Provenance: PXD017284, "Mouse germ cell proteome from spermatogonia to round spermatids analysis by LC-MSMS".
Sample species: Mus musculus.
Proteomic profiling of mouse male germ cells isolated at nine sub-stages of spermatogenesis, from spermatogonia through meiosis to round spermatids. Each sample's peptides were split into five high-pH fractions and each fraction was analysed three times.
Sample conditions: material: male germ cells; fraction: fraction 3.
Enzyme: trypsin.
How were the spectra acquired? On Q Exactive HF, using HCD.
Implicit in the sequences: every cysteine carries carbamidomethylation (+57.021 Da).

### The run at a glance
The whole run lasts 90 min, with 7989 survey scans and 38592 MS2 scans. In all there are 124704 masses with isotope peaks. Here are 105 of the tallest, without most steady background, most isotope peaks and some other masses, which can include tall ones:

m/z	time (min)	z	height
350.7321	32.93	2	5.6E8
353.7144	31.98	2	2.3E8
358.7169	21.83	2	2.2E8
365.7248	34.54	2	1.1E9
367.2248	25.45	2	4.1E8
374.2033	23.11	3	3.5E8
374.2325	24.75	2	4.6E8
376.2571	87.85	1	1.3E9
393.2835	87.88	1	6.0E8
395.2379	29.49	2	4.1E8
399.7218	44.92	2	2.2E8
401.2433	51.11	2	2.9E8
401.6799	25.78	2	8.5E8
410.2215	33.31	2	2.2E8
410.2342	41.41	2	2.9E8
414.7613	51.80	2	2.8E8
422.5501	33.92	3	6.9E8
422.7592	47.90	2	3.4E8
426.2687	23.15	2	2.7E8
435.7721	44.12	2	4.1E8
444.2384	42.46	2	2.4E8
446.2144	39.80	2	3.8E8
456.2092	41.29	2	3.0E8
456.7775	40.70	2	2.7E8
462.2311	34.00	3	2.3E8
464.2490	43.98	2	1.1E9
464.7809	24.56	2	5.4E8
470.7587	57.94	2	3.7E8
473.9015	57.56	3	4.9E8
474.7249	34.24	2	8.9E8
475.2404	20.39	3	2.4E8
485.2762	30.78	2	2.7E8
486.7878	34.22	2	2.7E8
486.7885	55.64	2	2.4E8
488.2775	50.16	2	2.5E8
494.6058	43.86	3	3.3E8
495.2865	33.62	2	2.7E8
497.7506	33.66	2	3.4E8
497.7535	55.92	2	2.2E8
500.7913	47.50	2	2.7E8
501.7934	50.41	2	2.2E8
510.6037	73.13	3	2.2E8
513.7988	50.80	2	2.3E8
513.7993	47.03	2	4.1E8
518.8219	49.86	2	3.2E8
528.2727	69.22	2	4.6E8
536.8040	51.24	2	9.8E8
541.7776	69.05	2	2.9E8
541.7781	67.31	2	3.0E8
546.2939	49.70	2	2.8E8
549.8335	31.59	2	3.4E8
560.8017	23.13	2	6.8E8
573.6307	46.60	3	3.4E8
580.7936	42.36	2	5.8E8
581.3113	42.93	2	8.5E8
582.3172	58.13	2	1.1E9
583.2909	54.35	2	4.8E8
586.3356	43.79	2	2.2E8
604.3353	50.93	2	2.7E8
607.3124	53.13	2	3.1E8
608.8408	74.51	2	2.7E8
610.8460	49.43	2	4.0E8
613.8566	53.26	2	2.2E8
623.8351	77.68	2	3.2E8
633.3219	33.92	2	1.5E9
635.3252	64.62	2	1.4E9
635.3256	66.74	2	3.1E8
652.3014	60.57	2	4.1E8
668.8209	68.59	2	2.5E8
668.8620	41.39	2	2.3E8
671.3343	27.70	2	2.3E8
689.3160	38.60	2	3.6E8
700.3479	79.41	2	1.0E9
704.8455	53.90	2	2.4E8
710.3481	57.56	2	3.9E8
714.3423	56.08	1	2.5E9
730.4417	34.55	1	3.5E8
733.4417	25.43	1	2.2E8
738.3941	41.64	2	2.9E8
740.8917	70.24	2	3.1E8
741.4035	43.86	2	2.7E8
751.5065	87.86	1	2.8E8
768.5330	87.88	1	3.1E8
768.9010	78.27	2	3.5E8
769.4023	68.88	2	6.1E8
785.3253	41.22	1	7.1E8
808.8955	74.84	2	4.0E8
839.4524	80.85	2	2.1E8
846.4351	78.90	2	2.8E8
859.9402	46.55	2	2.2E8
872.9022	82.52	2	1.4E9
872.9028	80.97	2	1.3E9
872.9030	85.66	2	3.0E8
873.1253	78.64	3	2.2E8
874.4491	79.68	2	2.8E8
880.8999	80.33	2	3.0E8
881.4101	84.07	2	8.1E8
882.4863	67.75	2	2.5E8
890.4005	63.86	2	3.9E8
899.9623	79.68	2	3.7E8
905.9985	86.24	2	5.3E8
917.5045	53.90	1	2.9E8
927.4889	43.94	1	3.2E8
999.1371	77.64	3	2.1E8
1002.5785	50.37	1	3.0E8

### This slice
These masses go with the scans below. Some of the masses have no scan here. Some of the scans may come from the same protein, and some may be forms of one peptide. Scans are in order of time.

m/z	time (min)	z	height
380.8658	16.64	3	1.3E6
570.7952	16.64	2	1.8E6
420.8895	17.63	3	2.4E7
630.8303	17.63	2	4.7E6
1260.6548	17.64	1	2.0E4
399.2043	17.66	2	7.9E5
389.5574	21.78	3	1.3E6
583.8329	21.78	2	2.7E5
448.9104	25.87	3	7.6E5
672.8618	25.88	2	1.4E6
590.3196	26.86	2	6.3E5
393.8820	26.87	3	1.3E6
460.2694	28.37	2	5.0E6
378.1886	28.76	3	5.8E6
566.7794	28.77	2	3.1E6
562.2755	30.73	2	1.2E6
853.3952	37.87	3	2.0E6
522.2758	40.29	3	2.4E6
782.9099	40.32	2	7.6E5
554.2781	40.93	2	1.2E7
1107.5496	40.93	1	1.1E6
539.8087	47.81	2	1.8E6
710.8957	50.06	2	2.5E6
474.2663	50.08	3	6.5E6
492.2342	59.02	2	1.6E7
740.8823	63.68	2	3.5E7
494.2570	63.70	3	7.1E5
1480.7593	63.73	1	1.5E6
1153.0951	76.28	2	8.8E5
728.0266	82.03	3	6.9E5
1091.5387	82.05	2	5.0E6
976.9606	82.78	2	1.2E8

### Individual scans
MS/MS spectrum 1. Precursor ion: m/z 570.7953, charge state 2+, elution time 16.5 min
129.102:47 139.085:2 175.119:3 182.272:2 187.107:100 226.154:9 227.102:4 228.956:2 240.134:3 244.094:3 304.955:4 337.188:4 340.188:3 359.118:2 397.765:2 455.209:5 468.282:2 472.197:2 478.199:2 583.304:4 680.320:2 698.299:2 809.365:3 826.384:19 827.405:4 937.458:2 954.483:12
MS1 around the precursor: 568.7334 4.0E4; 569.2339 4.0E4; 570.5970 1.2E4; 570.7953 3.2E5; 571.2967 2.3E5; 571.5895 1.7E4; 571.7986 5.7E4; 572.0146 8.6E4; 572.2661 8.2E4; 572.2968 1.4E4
Peaks accounted for: [(187.107, "y2 +PA"), (226.154, "b2 +KP"), (468.282, "b4 +EL"), (583.304, "b5 +D"), (826.384, "b7 +NE"), (954.483, "b8 +K"), (337.188, "b3-H2O"), (680.320, "b6-NH3"), (809.365, "b7-NH3"), (937.458, "b8-NH3"), (227.102, "internal-PE"), (359.118, "internal-DNE"), (455.209, "internal-PELD"), (698.299, "internal-PELDNE")]
Interpretation: KPELDNEKPA
Estimated confidence: almost certain, 99%
Also possible: none in contention
From: Calcyclin-binding protein (Cacybp, Q9CXW3)

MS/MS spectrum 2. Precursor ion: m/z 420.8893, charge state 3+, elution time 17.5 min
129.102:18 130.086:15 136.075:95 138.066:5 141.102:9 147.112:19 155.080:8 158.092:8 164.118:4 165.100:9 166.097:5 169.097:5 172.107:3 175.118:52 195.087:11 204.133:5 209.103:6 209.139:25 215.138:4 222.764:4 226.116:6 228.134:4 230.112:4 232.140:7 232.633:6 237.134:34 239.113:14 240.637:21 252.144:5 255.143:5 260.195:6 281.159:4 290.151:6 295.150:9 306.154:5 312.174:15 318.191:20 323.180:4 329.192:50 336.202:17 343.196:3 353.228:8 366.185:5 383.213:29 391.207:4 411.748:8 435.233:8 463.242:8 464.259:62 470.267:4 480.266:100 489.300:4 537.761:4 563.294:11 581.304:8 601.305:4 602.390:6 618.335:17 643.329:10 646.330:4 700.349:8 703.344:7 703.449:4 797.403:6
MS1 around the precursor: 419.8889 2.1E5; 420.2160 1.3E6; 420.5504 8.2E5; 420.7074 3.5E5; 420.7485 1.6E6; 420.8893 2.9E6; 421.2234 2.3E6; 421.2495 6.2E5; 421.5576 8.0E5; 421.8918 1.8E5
Peaks accounted for: [(175.118, "y1 +R"), (312.174, "y2 +H"), (383.213, "y3 +A"), (480.266, "y4 +P"), (240.637, "y4++"), (643.329, "y5 +Y"), (700.349, "y6 +G"), (797.403, "y7 +P"), (237.134, "b2 +HV"), (336.202, "b3 +V"), (464.259, "b4 +Q"), (232.633, "b4++"), (281.159, "b5++ +P"), (618.335, "b6 +G"), (158.092, "y1-NH3"), (295.150, "y2-NH3"), (366.185, "y3-NH3"), (318.191, "b3-H2O"), (601.305, "b6-NH3"), (209.139, "a2"), (141.102, "internal-PA-CO"), (155.080, "internal-PG"), (169.097, "internal-PA"), (209.103, "internal-AH"), (226.116, "internal-QP"), (228.134, "internal-VQ"), (306.154, "internal-PAH"), (136.075, "Imm-Y")]
Interpretation: HVVQPGYPAHR
Estimated confidence: almost certain, 99%
Also possible: none in contention
From: Dephospho-CoA kinase domain-containing protein (Dcakd, Q8BHC4)

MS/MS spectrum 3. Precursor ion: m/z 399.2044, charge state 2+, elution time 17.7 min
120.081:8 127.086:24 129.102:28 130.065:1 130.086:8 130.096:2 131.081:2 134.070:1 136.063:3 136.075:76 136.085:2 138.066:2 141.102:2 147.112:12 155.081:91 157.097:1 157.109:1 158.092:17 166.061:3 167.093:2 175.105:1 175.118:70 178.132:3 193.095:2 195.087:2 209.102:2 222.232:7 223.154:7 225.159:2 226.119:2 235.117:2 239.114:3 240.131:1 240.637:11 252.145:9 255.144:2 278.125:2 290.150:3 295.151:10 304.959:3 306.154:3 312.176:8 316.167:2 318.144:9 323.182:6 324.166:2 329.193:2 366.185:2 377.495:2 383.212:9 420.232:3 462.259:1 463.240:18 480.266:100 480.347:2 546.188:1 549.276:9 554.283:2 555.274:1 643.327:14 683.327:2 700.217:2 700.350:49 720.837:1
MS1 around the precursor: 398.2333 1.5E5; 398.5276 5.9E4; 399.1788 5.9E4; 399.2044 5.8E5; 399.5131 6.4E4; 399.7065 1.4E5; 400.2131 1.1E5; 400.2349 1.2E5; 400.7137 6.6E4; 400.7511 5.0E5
Against scan 2, the neutral mass is about 463.25 Da lighter. The peaks in common include that scan's y1, y2, y3, y4, y4++, y5 and y6. Shifted by that mass: scan 2's b6 to 155.081 (b2 here).
Peaks accounted for: [(175.118, "y1 +R"), (312.176, "y2 +H"), (383.212, "y3 +A"), (480.266, "y4 +P"), (240.637, "y4++"), (643.327, "y5 +Y"), (700.350, "y6 +G"), (155.081, "b2 +PG"), (318.144, "b3 +Y"), (157.109, "y1-H2O"), (158.092, "y1-NH3"), (295.151, "y2-NH3"), (366.185, "y3-NH3"), (462.259, "y4-H2O"), (463.240, "y4-NH3"), (683.327, "y6-NH3"), (127.086, "a2"), (290.150, "a3"), (209.102, "internal-AH"), (306.154, "internal-PAH"), (136.075, "Imm-Y")]
Interpretation: PGYPAHR
Estimated confidence: almost certain, 99%
Also possible: none in contention
From: Dephospho-CoA kinase domain-containing protein (Dcakd, Q8BHC4)

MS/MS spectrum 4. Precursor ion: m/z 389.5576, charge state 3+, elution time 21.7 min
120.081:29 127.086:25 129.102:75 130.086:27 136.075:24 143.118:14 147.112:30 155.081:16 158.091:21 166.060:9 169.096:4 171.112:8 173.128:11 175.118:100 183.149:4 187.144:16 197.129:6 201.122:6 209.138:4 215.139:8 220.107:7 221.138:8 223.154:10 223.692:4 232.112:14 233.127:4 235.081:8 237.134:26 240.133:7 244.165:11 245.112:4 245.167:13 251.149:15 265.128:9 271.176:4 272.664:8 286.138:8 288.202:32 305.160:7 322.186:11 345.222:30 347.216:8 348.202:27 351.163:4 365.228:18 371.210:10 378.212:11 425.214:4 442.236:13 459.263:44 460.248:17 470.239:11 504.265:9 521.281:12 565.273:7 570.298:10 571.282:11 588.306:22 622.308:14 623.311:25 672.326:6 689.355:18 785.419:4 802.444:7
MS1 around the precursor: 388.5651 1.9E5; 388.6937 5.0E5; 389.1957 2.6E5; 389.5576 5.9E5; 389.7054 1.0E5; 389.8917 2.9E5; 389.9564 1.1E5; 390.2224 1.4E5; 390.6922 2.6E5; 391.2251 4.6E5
Peaks accounted for: [(175.118, "y1 +R"), (288.202, "y2 +L"), (345.222, "y3 +G"), (459.263, "y4 +N"), (588.306, "y5 +E"), (689.355, "y6 +T"), (802.444, "y7 +L"), (365.228, "b3 +KVH"), (158.091, "y1-NH3"), (271.176, "y2-NH3"), (442.236, "y4-NH3"), (570.298, "y5-H2O"), (571.282, "y5-NH3"), (672.326, "y6-NH3"), (785.419, "y7-NH3"), (347.216, "b3-H2O"), (348.202, "b3-NH3")]
Interpretation: KVHLTENGLR
Estimated confidence: almost certain, 99%
Also possible: none in contention
From: Leucine--tRNA ligase, cytoplasmic (Lars1, Q8BMJ2)

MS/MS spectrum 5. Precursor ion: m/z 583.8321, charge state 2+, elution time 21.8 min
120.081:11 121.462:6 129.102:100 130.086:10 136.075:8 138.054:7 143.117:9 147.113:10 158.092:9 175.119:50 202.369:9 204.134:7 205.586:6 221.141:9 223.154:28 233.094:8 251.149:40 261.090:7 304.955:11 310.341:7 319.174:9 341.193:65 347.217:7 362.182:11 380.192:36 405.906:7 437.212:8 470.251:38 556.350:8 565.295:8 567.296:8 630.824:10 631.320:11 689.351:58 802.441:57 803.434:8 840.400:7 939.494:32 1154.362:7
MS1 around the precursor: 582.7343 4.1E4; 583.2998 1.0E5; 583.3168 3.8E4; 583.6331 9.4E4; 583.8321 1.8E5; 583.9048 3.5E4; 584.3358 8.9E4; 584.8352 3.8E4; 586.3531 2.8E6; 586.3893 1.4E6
Same neutral mass as scan 4, in a different charge state and at about the same time. The peaks in common include scan 4's y1, y6 and y7.
Peaks accounted for: [(175.119, "y1 +R"), (689.351, "y6"), (802.441, "y7 +L"), (939.494, "y8 +H"), (470.251, "y8++"), (158.092, "y1-NH3"), (347.217, "b3-H2O")]
Interpretation: KVHLTENGLR
Estimated confidence: highly likely, 90%
Also possible: none in contention
From: Leucine--tRNA ligase, cytoplasmic (Lars1, Q8BMJ2)

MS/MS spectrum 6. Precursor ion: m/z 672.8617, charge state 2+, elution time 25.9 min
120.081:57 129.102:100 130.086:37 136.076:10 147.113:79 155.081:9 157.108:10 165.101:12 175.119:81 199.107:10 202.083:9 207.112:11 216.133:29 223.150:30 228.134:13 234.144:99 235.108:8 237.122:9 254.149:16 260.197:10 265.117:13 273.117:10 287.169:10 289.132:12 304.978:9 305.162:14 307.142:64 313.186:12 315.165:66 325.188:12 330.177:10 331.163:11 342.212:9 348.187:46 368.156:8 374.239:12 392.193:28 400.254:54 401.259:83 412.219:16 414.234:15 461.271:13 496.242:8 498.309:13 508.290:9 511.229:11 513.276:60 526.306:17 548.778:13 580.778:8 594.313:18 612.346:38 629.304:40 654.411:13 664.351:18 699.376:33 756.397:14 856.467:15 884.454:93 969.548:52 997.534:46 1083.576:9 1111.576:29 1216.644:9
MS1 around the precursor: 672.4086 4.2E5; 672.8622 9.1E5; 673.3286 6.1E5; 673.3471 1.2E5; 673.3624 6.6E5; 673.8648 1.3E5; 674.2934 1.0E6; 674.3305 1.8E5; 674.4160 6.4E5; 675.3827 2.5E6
Peaks accounted for: [(147.113, "y1 +K"), (234.144, "y2 +S"), (348.187, "y3 +N"), (461.271, "y4 +L"), (513.276, "b4"), (612.346, "b5 +V"), (699.376, "b6 +S"), (756.397, "b7 +G"), (884.454, "b8 +Q"), (997.534, "b9 +L"), (1111.576, "b10 +N"), (129.102, "y1-H2O"), (130.086, "y1-NH3"), (216.133, "y2-H2O"), (330.177, "y3-H2O"), (331.163, "y3-NH3"), (315.165, "y6-NH3++"), (969.548, "a9"), (664.351, "p-NH3++"), (202.083, "internal-NS"), (228.134, "internal-LN"), (273.117, "internal-SGQ")]
Interpretation: RLQDVSGQLNSK
Estimated confidence: almost certain, 99%
Also possible: none in contention
From: Bromodomain-containing protein 3 (Brd3, Q8K2F0)

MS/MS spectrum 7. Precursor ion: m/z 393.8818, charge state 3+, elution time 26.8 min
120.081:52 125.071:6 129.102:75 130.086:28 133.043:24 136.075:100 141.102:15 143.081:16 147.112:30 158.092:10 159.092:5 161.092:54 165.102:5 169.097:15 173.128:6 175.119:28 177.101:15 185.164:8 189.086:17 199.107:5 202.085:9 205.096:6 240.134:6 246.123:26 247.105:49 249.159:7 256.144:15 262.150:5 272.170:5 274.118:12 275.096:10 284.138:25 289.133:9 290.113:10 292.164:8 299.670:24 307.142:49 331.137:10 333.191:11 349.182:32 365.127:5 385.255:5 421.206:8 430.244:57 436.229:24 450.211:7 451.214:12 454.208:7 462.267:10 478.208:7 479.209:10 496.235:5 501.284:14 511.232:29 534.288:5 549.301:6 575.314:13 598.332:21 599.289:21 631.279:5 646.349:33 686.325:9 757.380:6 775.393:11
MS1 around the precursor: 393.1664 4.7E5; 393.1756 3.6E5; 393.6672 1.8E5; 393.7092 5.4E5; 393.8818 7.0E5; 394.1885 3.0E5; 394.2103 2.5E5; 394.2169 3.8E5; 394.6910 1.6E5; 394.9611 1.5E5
Peaks accounted for: [(175.119, "y1 +R"), (262.150, "y2 +S"), (349.182, "y3 +S"), (462.267, "y4 +I"), (549.301, "y5 +S"), (646.349, "y6 +P"), (775.393, "y7 +E"), (534.288, "b4"), (158.092, "y1-NH3"), (757.380, "y7-H2O"), (249.159, "a2"), (421.206, "internal-YKE"), (136.075, "Imm-Y")]
Interpretation: LYKEPSISSR
Estimated confidence: almost certain, 99%
Also possible: none in contention
From: T-cell activation inhibitor, mitochondrial (TCAIM, Q66JZ4)

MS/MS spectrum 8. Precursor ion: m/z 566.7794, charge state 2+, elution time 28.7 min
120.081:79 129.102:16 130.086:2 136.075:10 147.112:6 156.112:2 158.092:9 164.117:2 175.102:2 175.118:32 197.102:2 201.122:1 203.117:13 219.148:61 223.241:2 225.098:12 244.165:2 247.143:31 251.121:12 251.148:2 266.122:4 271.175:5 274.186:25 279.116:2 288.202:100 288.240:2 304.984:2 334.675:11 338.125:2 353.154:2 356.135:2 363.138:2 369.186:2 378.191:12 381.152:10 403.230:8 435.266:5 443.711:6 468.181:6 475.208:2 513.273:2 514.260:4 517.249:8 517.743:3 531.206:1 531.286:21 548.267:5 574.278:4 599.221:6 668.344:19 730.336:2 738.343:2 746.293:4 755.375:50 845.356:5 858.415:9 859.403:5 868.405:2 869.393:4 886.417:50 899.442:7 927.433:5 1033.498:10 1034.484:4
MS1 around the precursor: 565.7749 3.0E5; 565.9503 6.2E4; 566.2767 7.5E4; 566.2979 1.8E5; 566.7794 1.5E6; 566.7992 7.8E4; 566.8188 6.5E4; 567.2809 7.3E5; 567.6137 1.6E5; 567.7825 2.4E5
Peaks accounted for: [(175.118, "y1 +R"), (288.202, "y2 +L"), (403.230, "y3 +D"), (531.286, "y4 +Q"), (668.344, "y5 +H"), (334.675, "y5++"), (755.375, "y6 +S"), (886.417, "y7 +M"), (443.711, "y7++"), (1033.498, "y8 +F"), (517.249, "y8++"), (247.143, "b2 +VF"), (730.336, "b6"), (845.356, "b7 +D"), (158.092, "y1-NH3"), (271.175, "y2-NH3"), (513.273, "y4-H2O"), (514.260, "y4-NH3"), (738.343, "y6-NH3"), (369.186, "y6-H2O++"), (868.405, "y7-H2O"), (869.393, "y7-NH3"), (219.148, "a2"), (197.102, "internal-SH-CO"), (225.098, "internal-SH"), (251.121, "internal-FM-CO"), (266.122, "internal-HQ"), (279.116, "internal-FM"), (338.125, "internal-MSH-H2O"), (353.154, "internal-SHQ"), (356.135, "internal-MSH"), (381.152, "internal-HQD"), (468.181, "internal-SHQD"), (120.081, "Imm-F")]
Interpretation: VFMSHQDLR
Estimated confidence: almost certain, 99%
Also possible: none in contention
From: Histone-lysine N-methyltransferase EHMT1 (Ehmt1, Q5DW34)

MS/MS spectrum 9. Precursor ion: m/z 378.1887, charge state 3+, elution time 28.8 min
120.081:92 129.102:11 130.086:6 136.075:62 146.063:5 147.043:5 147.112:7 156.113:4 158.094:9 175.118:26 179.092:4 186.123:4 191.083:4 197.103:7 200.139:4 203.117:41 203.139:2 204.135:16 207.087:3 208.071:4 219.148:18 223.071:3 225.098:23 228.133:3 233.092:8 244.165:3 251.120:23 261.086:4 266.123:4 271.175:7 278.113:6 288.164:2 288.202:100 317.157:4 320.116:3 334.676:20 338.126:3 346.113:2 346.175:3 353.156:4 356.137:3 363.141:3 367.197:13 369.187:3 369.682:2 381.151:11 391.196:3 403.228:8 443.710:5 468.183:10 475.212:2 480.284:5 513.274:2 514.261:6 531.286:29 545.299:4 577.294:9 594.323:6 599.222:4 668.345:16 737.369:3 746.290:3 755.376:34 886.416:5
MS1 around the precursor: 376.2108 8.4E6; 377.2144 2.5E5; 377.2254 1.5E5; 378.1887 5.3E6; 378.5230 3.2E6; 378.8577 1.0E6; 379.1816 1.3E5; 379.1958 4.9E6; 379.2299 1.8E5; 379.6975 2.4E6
The same neutral mass as scan 8, in a different charge state and at about the same time. Shared peaks include that scan's y2, y3, y4, y5, y5++, y6, y7 and y7++.
Peaks accounted for: [(175.118, "y1 +R"), (288.202, "y2 +L"), (403.228, "y3 +D"), (531.286, "y4 +Q"), (668.345, "y5 +H"), (334.676, "y5++"), (755.376, "y6 +S"), (886.416, "y7 +M"), (443.710, "y7++"), (158.094, "y1-NH3"), (271.175, "y2-NH3"), (513.274, "y4-H2O"), (514.261, "y4-NH3"), (737.369, "y6-H2O"), (369.187, "y6-H2O++"), (369.682, "y6-NH3++"), (219.148, "a2"), (197.103, "internal-SH-CO"), (207.087, "internal-SH-H2O"), (225.098, "internal-SH"), (266.123, "internal-HQ"), (338.126, "internal-MSH-H2O"), (353.156, "internal-SHQ"), (356.137, "internal-MSH"), (381.151, "internal-HQD"), (468.183, "internal-SHQD"), (120.081, "Imm-F")]
Interpretation: VFMSHQDLR
Estimated confidence: almost certain, 99%
Also possible: none in contention
From: Histone-lysine N-methyltransferase EHMT1 (Ehmt1, Q5DW34)

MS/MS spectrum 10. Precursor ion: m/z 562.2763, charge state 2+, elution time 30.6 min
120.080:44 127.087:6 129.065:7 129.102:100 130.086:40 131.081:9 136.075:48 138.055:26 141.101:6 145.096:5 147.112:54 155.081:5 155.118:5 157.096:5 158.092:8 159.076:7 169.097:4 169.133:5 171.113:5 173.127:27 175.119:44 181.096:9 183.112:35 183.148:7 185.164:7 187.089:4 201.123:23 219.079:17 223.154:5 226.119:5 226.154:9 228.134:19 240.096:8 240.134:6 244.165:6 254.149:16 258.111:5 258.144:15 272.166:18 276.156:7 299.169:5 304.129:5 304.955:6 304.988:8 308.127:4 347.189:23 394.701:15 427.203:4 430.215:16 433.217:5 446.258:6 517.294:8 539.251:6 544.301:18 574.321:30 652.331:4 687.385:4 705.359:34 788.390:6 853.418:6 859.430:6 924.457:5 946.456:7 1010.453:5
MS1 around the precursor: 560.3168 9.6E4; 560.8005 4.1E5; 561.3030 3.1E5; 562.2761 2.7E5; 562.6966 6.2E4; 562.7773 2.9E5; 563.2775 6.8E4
Peaks accounted for: [(147.112, "y1 +K"), (276.156, "y2 +E"), (347.189, "y3 +A"), (446.258, "y4 +V"), (517.294, "y5 +A"), (574.321, "y6 +G"), (705.359, "y7 +M"), (1010.453, "y10 +SAM[Oxidation]"), (201.123, "b2 +LS"), (272.166, "b3 +A"), (129.102, "y1-H2O"), (130.086, "y1-NH3"), (258.144, "y2-H2O"), (788.390, "y8-CH4SO"), (859.430, "y9-CH4SO"), (183.112, "b2-H2O"), (254.149, "b3-H2O"), (173.127, "a2"), (244.165, "a3"), (228.134, "internal-GAV"), (299.169, "internal-GAVA")]
Interpretation: LSAM[Oxidation]MGAVAEK
Estimated confidence: almost certain, 98%
Also possible: none in contention
From: a variant or close relative of N(6)-adenosine-methyltransferase catalytic subunit METTL3 (Mettl3, Q8C3P7)

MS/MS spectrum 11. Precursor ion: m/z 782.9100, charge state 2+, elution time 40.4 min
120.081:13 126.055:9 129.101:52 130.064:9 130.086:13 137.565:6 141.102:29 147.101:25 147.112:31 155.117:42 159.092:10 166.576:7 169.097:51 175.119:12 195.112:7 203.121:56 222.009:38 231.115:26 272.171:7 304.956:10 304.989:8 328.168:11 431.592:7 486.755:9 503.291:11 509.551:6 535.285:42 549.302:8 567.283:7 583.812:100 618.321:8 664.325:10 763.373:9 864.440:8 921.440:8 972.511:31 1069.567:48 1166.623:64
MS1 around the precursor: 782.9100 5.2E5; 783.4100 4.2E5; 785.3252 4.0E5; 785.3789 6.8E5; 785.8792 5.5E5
Peaks accounted for: [(147.112, "y1 +K"), (503.291, "y4 +AWV"), (618.321, "y5 +N[Deamidated]"), (972.511, "y8 +PKE"), (486.755, "y8++"), (1069.567, "y9 +P"), (535.285, "y9++"), (1166.623, "y10 +P"), (583.812, "y10++"), (231.115, "b2 +VM"), (328.168, "b3 +P"), (567.283, "b11++"), (129.101, "y1-H2O"), (130.086, "y1-NH3"), (203.121, "a2"), (141.102, "internal-PA-CO"), (169.097, "internal-PA"), (195.112, "internal-PP"), (549.302, "internal-PPPKE"), (664.325, "internal-PPPKEN[Deamidated]"), (159.092, "Imm-W")]
Interpretation: VMPAPPPKEN[Deamidated]AWVK
Estimated confidence: highly likely, 95%
Also possible: none in contention
From: Eukaryotic translation initiation factor 4B (Eif4b, Q8BGD9)

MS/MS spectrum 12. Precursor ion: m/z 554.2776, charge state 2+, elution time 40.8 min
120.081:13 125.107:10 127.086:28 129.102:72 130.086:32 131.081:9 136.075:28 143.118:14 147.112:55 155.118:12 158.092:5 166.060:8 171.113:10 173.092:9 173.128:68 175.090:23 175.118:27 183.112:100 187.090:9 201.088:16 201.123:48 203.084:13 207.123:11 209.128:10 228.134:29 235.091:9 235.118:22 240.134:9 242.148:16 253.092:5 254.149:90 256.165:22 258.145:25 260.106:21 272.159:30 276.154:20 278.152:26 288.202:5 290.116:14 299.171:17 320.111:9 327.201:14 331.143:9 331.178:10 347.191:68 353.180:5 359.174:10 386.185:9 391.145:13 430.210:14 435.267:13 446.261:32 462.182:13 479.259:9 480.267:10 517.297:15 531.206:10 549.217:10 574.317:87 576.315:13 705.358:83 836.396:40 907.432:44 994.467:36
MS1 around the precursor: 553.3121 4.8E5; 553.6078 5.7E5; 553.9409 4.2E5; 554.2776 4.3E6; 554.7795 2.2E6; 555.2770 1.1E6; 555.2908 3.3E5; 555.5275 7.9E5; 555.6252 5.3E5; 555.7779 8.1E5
Compared with scan 10, the neutral mass is about 16.00 Da lighter. Shared peaks include that scan's b3, y1, y2, y3, y4, y5, y6 and y7. Shifted by that mass: that scan's y10 to 994.467.
Peaks accounted for: [(147.112, "y1 +K"), (276.154, "y2 +E"), (347.191, "y3 +A"), (446.261, "y4 +V"), (517.297, "y5 +A"), (574.317, "y6 +G"), (705.358, "y7 +M"), (353.180, "y7++"), (836.396, "y8 +M"), (907.432, "y9 +A"), (994.467, "y10 +S"), (201.123, "b2 +LS"), (272.159, "b3 +A"), (129.102, "y1-H2O"), (130.086, "y1-NH3"), (258.145, "y2-H2O"), (183.112, "b2-H2O"), (254.149, "b3-H2O"), (173.128, "a2"), (143.118, "internal-AV-CO"), (171.113, "internal-AV"), (173.092, "internal-AE-CO"), (175.090, "internal-AM-CO"), (201.088, "internal-AE"), (203.084, "internal-AM"), (228.134, "internal-GAV"), (242.148, "internal-AVA"), (260.106, "internal-MGA"), (290.116, "internal-SAM"), (299.171, "internal-GAVA"), (320.111, "internal-MMG"), (359.174, "internal-MGAV"), (391.145, "internal-AMMG")]
Interpretation: LSAMMGAVAEK
Estimated confidence: almost certain, 99%
Also possible: none in contention
From: a variant or close relative of N(6)-adenosine-methyltransferase catalytic subunit METTL3 (Mettl3, Q8C3P7)

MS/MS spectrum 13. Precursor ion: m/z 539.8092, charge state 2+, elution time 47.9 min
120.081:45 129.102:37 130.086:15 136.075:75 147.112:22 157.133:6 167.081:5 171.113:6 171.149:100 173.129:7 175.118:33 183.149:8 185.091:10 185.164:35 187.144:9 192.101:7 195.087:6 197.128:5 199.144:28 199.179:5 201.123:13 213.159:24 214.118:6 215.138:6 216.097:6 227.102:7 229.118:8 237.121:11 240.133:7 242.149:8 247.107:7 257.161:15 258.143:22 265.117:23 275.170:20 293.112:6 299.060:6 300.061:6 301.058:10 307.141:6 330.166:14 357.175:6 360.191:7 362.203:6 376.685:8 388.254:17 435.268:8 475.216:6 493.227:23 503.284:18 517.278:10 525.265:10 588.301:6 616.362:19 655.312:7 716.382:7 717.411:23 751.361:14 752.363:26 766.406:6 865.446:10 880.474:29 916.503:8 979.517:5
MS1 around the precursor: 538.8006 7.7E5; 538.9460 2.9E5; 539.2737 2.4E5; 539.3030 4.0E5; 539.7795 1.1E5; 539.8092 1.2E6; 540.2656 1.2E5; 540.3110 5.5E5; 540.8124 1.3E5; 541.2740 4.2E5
Peaks accounted for: [(147.112, "y1 +K"), (275.170, "y2 +Q"), (388.254, "y3 +I"), (503.284, "y4 +D"), (616.362, "y5 +I"), (717.411, "y6 +T"), (880.474, "y7 +Y"), (199.144, "b2 +VV"), (362.203, "b3 +Y"), (129.102, "y1-H2O"), (130.086, "y1-NH3"), (257.161, "y2-H2O"), (258.143, "y2-NH3"), (171.149, "a2"), (187.144, "internal-TI-CO"), (197.128, "internal-TI-H2O"), (201.123, "internal-ID-CO"), (215.138, "internal-TI"), (229.118, "internal-ID"), (237.121, "internal-YT-CO"), (242.149, "internal-IQ"), (247.107, "internal-YT-H2O"), (265.117, "internal-YT"), (330.166, "internal-TID"), (357.175, "internal-DIQ"), (493.227, "internal-YTID"), (136.075, "Imm-Y")]
Interpretation: VVYTIDIQK
Estimated confidence: almost certain, 99%
Also possible: none in contention
From: BRCA1-A complex subunit Abraxas 1 (Abraxas1, Q8BPZ8)

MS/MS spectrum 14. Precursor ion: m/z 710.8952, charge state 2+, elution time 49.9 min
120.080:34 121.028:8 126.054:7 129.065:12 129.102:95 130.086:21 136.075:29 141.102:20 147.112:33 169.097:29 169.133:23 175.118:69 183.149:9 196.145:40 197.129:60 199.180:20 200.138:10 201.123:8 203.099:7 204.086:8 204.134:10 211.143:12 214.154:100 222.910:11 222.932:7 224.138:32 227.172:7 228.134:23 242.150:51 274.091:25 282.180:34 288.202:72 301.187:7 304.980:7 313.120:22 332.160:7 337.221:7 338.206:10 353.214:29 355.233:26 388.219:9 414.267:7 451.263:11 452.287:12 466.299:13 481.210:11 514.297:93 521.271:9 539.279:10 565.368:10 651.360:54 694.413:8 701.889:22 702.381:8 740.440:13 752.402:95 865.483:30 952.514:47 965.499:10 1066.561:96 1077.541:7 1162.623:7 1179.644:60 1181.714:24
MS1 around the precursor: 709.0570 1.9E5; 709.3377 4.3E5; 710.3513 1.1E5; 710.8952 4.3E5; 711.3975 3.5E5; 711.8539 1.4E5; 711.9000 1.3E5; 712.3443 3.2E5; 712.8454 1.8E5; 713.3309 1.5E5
Peaks accounted for: [(175.118, "y1 +R"), (288.202, "y2 +I"), (514.297, "y4 +PE"), (651.360, "y5 +H"), (752.402, "y6 +T"), (865.483, "y7 +I"), (952.514, "y8 +S"), (1066.561, "y9 +N"), (1179.644, "y10 +L"), (242.150, "b2 +QL"), (355.233, "b3 +L"), (1162.623, "y10-NH3"), (224.138, "b2-H2O"), (337.221, "b3-H2O"), (338.206, "b3-NH3"), (451.263, "b4-H2O"), (539.279, "b5-NH3"), (214.154, "a2"), (701.889, "p-H2O++"), (702.381, "p-NH3++"), (200.138, "internal-LN-CO"), (201.123, "internal-SI"), (228.134, "internal-LN")]
Interpretation: QLLNSITHPEIR
Estimated confidence: almost certain, 99%
Also possible: none in contention
From: Dephospho-CoA kinase domain-containing protein (Dcakd, Q8BHC4)

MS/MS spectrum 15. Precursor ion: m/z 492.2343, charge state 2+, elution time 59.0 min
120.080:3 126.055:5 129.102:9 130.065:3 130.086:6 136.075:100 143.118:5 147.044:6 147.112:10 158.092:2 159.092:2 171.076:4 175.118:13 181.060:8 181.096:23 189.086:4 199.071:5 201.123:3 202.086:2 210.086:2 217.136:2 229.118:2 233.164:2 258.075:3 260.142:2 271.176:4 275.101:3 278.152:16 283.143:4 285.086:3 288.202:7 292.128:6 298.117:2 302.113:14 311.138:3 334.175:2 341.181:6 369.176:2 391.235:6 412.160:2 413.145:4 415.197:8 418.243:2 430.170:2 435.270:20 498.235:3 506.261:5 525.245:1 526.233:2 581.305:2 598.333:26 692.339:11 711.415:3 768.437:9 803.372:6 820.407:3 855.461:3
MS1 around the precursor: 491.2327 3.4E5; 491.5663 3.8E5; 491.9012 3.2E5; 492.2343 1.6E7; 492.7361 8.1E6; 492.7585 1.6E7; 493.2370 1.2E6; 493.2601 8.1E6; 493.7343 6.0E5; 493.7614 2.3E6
Peaks accounted for: [(147.112, "y1 +K"), (278.152, "y2 +M"), (391.235, "y3 +I"), (506.261, "y4 +D"), (692.339, "y5 +W"), (820.407, "y6 +Q"), (292.128, "b2 +YQ"), (129.102, "y1-H2O"), (130.086, "y1-NH3"), (260.142, "y2-H2O"), (803.372, "y6-NH3"), (275.101, "b2-NH3"), (201.123, "internal-DI-CO"), (229.118, "internal-DI"), (302.113, "internal-WD"), (415.197, "internal-WDI"), (430.170, "internal-QWD"), (136.075, "Imm-Y"), (159.092, "Imm-W")]
Interpretation: YQWDIMK
Estimated confidence: almost certain, 99%
Also possible: none in contention
From: Leucine--tRNA ligase, cytoplasmic (Lars1, Q8BMJ2)

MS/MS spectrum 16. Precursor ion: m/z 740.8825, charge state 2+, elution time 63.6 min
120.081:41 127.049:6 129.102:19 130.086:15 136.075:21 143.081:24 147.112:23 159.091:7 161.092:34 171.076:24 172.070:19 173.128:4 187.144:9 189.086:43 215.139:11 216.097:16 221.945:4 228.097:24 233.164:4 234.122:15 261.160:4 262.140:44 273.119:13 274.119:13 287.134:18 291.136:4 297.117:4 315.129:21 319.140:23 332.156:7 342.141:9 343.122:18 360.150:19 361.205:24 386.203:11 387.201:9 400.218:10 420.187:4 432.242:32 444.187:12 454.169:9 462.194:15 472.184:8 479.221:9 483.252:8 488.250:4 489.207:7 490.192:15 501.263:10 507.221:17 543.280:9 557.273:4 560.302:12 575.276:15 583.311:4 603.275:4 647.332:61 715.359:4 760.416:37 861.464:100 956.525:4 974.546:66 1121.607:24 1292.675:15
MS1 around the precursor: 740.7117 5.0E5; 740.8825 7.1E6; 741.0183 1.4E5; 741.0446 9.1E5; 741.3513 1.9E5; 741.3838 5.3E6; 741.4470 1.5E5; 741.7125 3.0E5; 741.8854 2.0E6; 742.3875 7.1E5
Peaks accounted for: [(147.112, "y1 +K"), (262.140, "y2 +D"), (361.205, "y3 +V"), (432.242, "y4 +A"), (560.302, "y5 +Q"), (647.332, "y6 +S"), (760.416, "y7 +L"), (861.464, "y8 +T"), (974.546, "y9 +L"), (1121.607, "y10 +F"), (1292.675, "y12 +GN"), (189.086, "b2 +ST"), (360.150, "b4 +GN"), (507.221, "b5 +F"), (129.102, "y1-H2O"), (130.086, "y1-NH3"), (543.280, "y5-NH3"), (171.076, "b2-H2O"), (228.097, "b3-H2O"), (342.141, "b4-H2O"), (343.122, "b4-NH3"), (489.207, "b5-H2O"), (490.192, "b5-NH3"), (603.275, "b6-NH3"), (161.092, "a2"), (332.156, "a4"), (479.221, "a5"), (172.070, "internal-GN"), (187.144, "internal-LT-CO"), (215.139, "internal-LT"), (216.097, "internal-SQ"), (233.164, "internal-FL-CO"), (261.160, "internal-FL"), (273.119, "internal-TGN"), (287.134, "internal-SQA"), (319.140, "internal-GNF"), (386.203, "internal-SQAV"), (400.218, "internal-LSQA"), (420.187, "internal-TGNF"), (120.081, "Imm-F")]
Interpretation: STGNFLTLSQAVDK
Estimated confidence: almost certain, 99%
Also possible: none in contention
From: Leucine--tRNA ligase, cytoplasmic (Lars1, Q8BMJ2)

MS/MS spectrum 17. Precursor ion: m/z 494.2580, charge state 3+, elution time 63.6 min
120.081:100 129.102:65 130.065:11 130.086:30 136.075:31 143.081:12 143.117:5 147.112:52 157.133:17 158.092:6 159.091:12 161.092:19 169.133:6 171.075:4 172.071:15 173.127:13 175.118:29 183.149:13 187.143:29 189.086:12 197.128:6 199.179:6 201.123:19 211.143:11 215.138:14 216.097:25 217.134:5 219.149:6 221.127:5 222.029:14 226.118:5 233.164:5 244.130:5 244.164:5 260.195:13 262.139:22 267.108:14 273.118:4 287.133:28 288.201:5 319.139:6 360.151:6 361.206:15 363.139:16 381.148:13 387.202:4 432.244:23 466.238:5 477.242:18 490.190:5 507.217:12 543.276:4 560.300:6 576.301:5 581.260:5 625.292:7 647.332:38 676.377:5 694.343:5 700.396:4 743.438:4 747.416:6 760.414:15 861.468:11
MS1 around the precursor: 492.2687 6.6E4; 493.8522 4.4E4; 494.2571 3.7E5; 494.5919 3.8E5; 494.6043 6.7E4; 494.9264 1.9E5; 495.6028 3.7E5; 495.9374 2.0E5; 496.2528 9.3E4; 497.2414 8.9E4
The same neutral mass as scan 16, in a different charge state and at about the same time. Shared peaks include scan 16's y1, y2, y3, y4, y5, y6, y7 and y8.
Peaks accounted for: [(147.112, "y1 +K"), (262.139, "y2 +D"), (361.206, "y3 +V"), (432.244, "y4 +A"), (560.300, "y5 +Q"), (647.332, "y6 +S"), (760.414, "y7 +L"), (861.468, "y8 +T"), (189.086, "b2 +ST"), (360.151, "b4 +GN"), (507.217, "b5 +F"), (129.102, "y1-H2O"), (130.086, "y1-NH3"), (244.130, "y2-H2O"), (543.276, "y5-NH3"), (171.075, "b2-H2O"), (490.190, "b5-NH3"), (161.092, "a2"), (172.071, "internal-GN"), (173.127, "internal-LS-CO"), (187.143, "internal-LT-CO"), (197.128, "internal-LT-H2O"), (201.123, "internal-LS"), (215.138, "internal-LT"), (216.097, "internal-SQ"), (273.118, "internal-TGN"), (287.133, "internal-SQA"), (319.139, "internal-GNF"), (120.081, "Imm-F")]
Interpretation: STGNFLTLSQAVDK
Estimated confidence: almost certain, 99%
Also possible: none in contention
From: Leucine--tRNA ligase, cytoplasmic (Lars1, Q8BMJ2)

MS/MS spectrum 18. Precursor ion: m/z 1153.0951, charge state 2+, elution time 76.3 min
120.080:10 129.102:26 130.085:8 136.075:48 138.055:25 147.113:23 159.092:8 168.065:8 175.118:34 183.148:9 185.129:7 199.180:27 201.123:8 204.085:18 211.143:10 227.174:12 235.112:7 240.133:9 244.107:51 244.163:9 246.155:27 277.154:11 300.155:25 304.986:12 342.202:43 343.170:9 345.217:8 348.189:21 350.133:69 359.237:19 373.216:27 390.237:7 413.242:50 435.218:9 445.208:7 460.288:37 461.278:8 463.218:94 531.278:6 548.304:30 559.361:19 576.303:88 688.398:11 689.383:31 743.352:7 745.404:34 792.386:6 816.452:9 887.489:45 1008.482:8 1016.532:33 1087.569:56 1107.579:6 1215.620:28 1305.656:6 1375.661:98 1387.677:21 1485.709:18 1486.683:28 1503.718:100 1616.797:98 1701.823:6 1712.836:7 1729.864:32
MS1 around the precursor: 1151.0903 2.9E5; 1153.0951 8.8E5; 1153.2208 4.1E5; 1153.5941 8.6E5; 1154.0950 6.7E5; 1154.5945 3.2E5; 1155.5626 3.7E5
Peaks accounted for: [(175.118, "y1 +R"), (246.155, "y2 +A"), (359.237, "y3 +I"), (460.288, "y4 +T"), (559.361, "y5 +V"), (688.398, "y6 +E"), (816.452, "y7 +Q"), (887.489, "y8 +A"), (1016.532, "y9 +E"), (1087.569, "y10 +A"), (1215.620, "y11 +Q"), (1375.661, "y12 +C"), (1503.718, "y13 +Q"), (1616.797, "y14 +I"), (1729.864, "y15 +I"), (227.174, "b2 +LI"), (342.202, "b3 +D"), (413.242, "b4 +A"), (576.303, "b5 +Y"), (689.383, "b6 +I"), (1485.709, "y13-H2O"), (1486.683, "y13-NH3"), (743.352, "y13-H2O++"), (1712.836, "y15-NH3"), (199.180, "a2"), (548.304, "a5"), (185.129, "internal-IA"), (201.123, "internal-VT"), (277.154, "internal-YI"), (300.155, "internal-IDA"), (348.189, "internal-AYI"), (350.133, "internal-DAY"), (390.237, "internal-YII"), (463.218, "internal-IDAY"), (136.075, "Imm-Y")]
Interpretation: LIDAYIIQCQAEAQEVTIAR
Estimated confidence: almost certain, 99%
Also possible: none in contention
From: BRO1 domain-containing protein BROX (Brox, Q8K2Q7)

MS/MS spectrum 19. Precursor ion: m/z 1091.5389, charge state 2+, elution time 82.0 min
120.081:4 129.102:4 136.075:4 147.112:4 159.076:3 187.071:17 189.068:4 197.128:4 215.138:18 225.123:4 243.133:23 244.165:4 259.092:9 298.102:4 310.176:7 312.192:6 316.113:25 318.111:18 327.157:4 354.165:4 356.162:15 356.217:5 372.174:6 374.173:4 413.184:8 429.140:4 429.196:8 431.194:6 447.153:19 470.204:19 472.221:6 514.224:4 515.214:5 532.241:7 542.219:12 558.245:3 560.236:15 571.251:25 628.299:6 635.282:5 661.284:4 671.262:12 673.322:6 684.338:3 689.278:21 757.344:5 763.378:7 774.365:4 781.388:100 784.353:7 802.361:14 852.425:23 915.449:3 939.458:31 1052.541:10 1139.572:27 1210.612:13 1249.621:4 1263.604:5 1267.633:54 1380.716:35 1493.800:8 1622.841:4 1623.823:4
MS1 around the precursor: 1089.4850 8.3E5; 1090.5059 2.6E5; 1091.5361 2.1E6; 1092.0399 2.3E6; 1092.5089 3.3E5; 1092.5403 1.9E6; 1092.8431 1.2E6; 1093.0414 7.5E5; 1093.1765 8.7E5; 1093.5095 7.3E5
Peaks accounted for: [(147.112, "y1 +K"), (310.176, "y2 +Y"), (470.204, "y3 +C"), (571.251, "y4 +T"), (684.338, "y5 +L"), (781.388, "y6 +P"), (852.425, "y7 +A"), (939.458, "y8 +S"), (1052.541, "y9 +L"), (1139.572, "y10 +S"), (1210.612, "y11 +A"), (1267.633, "y12 +G"), (1380.716, "y13 +L"), (1493.800, "y14 +I"), (1622.841, "y15 +E"), (243.133, "b2 +EL"), (374.173, "b3 +M"), (431.194, "b4 +G"), (560.236, "b5 +E"), (689.278, "b6 +E"), (802.361, "b7 +I"), (915.449, "b8 +L"), (129.102, "y1-H2O"), (763.378, "y6-H2O"), (1249.621, "y12-H2O"), (225.123, "b2-H2O"), (356.162, "b3-H2O"), (413.184, "b4-H2O"), (671.262, "b6-H2O"), (784.353, "b7-H2O"), (215.138, "a2"), (532.241, "a5"), (661.284, "a6"), (774.365, "a7"), (159.076, "internal-AS"), (187.071, "internal-GE"), (189.068, "internal-MG"), (259.092, "internal-EE"), (298.102, "internal-GEE-H2O"), (312.192, "internal-PLT"), (316.113, "internal-GEE"), (318.111, "internal-MGE"), (354.165, "internal-EEI-H2O"), (356.217, "internal-EIL"), (372.174, "internal-EEI"), (429.196, "internal-GEEI"), (447.153, "internal-MGEE"), (472.221, "internal-PLTC"), (635.282, "internal-PLTCY"), (136.075, "Imm-Y")]
Interpretation: ELMGEEILGASLSAPLTCYK
Estimated confidence: almost certain, 99%
Also possible: none in contention
From: Leucine--tRNA ligase, cytoplasmic (Lars1, Q8BMJ2)

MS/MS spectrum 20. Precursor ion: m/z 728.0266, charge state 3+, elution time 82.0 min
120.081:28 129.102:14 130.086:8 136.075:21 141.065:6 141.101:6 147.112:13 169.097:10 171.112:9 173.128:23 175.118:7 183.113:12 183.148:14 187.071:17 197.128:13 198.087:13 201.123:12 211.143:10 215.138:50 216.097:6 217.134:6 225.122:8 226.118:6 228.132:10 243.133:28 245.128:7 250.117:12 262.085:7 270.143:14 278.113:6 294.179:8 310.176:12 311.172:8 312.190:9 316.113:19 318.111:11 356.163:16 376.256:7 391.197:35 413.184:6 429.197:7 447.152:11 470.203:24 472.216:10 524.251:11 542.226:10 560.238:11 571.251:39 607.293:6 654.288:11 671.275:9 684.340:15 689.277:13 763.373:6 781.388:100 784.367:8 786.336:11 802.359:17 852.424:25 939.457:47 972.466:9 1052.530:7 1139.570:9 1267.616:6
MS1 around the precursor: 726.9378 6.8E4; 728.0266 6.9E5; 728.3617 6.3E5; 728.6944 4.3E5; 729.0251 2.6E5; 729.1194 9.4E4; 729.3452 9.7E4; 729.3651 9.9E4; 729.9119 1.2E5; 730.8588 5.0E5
The same neutral mass as scan 19, at another charge and at about the same time. Shared peaks include that scan's y4, y5, y6, y7, y8, y9, y10 and y12.
Peaks accounted for: [(147.112, "y1 +K"), (310.176, "y2 +Y"), (470.203, "y3 +C"), (571.251, "y4 +T"), (684.340, "y5 +L"), (781.388, "y6 +P"), (391.197, "y6++"), (852.424, "y7 +A"), (939.457, "y8 +S"), (1052.530, "y9 +L"), (1139.570, "y10 +S"), (1267.616, "y12 +GA"), (243.133, "b2 +EL"), (560.238, "b5 +MGE"), (689.277, "b6 +E"), (802.359, "b7 +I"), (972.466, "b9 +LG"), (129.102, "y1-H2O"), (130.086, "y1-NH3"), (763.373, "y6-H2O"), (225.122, "b2-H2O"), (356.163, "b3-H2O"), (413.184, "b4-H2O"), (542.226, "b5-H2O"), (215.138, "a2"), (141.101, "internal-AP-CO"), (169.097, "internal-AP"), (171.112, "internal-LG"), (173.128, "internal-SL-CO"), (183.113, "internal-SL-H2O"), (183.148, "internal-PL-CO"), (187.071, "internal-GE"), (198.087, "internal-GAS-H2O"), (201.123, "internal-SL"), (211.143, "internal-PL"), (216.097, "internal-GAS"), (262.085, "internal-TC"), (294.179, "internal-PLT-H2O"), (312.190, "internal-PLT"), (316.113, "internal-GEE"), (318.111, "internal-MGE"), (429.197, "internal-GEEI"), (447.152, "internal-MGEE"), (136.075, "Imm-Y")]
Interpretation: ELMGEEILGASLSAPLTCYK
Estimated confidence: almost certain, 99%
Also possible: none in contention
From: Leucine--tRNA ligase, cytoplasmic (Lars1, Q8BMJ2)

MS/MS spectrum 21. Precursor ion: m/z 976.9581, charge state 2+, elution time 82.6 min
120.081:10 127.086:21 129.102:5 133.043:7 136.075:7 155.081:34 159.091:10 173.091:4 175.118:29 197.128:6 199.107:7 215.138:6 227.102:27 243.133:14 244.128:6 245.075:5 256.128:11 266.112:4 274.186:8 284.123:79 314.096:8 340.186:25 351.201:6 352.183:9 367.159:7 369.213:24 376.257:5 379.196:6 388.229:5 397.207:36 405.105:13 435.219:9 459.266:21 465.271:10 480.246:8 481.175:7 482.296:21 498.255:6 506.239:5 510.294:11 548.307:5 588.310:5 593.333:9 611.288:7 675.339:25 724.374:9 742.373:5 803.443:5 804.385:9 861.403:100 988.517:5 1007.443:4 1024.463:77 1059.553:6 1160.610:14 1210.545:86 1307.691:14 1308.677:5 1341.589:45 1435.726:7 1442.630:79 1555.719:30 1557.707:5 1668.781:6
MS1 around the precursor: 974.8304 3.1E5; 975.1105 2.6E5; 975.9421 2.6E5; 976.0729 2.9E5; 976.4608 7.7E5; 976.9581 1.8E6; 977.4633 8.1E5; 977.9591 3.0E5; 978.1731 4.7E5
Peaks accounted for: [(175.118, "y1 +R"), (506.239, "y4 +AME"), (803.443, "y7 +LAL"), (988.517, "y9 +NA"), (1059.553, "y10 +A"), (1160.610, "y11 +T"), (1307.691, "y12 +F"), (1435.726, "y13 +Q"), (245.075, "b2 +DE"), (405.105, "b3 +C"), (120.081, "Imm-F"), (133.043, "Imm-C(cam)")]
Interpretation: DECLQFTANALALAMER
Estimated confidence: highly likely, 90%
Also possible: none in contention
From: Proteasome subunit beta type-6 (Psmb6, Q60692)
Apparently also in the isolation window: GPELLTM[Oxidation]WFGESEANVR/2 at m/z 976.46, with b2 155.081, y2 274.186, b3 284.123, y3 388.229, b4 397.207, y4 459.266, y5 588.310, y6 675.339, y7 804.385, y8 861.403, y11 1341.589, y12 1442.630, y13 1555.719

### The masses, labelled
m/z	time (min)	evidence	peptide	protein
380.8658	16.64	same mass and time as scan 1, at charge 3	KPELDNEKPA	Cacybp
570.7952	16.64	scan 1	KPELDNEKPA	Cacybp
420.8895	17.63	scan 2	HVVQPGYPAHR	Dcakd
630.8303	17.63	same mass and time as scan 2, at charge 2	HVVQPGYPAHR	Dcakd
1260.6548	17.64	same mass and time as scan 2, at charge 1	HVVQPGYPAHR	Dcakd
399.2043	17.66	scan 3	PGYPAHR	Dcakd
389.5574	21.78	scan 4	KVHLTENGLR	Lars1
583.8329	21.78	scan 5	KVHLTENGLR	Lars1
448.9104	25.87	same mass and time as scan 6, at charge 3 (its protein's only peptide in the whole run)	RLQDVSGQLNSK	Brd3 (rests on one peptide)
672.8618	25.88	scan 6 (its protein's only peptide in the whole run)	RLQDVSGQLNSK	Brd3 (rests on one peptide)
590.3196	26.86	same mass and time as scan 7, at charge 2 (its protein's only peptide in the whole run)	LYKEPSISSR	TCAIM (rests on one peptide)
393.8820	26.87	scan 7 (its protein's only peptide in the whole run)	LYKEPSISSR	TCAIM (rests on one peptide)
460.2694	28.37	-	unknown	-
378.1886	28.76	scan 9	VFMSHQDLR	Ehmt1
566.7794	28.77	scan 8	VFMSHQDLR	Ehmt1
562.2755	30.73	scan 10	LSAM[Oxidation]MGAVAEK	a variant or close relative of Mettl3
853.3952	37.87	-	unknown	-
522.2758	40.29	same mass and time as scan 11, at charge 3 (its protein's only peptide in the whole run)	VMPAPPPKEN[Deamidated]AWVK	Eif4b (rests on one peptide)
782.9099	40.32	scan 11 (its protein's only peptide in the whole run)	VMPAPPPKEN[Deamidated]AWVK	Eif4b (rests on one peptide)
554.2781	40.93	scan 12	LSAMMGAVAEK	a variant or close relative of Mettl3
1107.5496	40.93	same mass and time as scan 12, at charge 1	LSAMMGAVAEK	a variant or close relative of Mettl3
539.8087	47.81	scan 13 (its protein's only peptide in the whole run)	VVYTIDIQK	Abraxas1 (rests on one peptide)
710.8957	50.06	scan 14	QLLNSITHPEIR	Dcakd
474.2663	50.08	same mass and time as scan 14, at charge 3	QLLNSITHPEIR	Dcakd
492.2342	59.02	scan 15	YQWDIMK	Lars1
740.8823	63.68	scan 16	STGNFLTLSQAVDK	Lars1
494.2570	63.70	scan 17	STGNFLTLSQAVDK	Lars1
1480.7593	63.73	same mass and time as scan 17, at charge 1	STGNFLTLSQAVDK	Lars1
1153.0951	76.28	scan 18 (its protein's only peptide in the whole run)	LIDAYIIQCQAEAQEVTIAR	Brox (rests on one peptide)
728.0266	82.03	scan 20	ELMGEEILGASLSAPLTCYK	Lars1
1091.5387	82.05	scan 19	ELMGEEILGASLSAPLTCYK	Lars1
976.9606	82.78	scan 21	DECLQFTANALALAMER	Psmb6

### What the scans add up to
- Scans 2, 3 and 14: 3 peptides of Dephospho-CoA kinase domain-containing protein (Dcakd, Q8BHC4). These scans cover residues 37-47 and 81-92 of its 231 residues.
- Scans 4, 5, 15, 16, 17, 19 and 20: 4 peptides of Leucine--tRNA ligase, cytoplasmic (Lars1, Q8BMJ2). These scans cover residues 158-164, 353-372, 722-735 and 1157-1166 of its 1178 residues.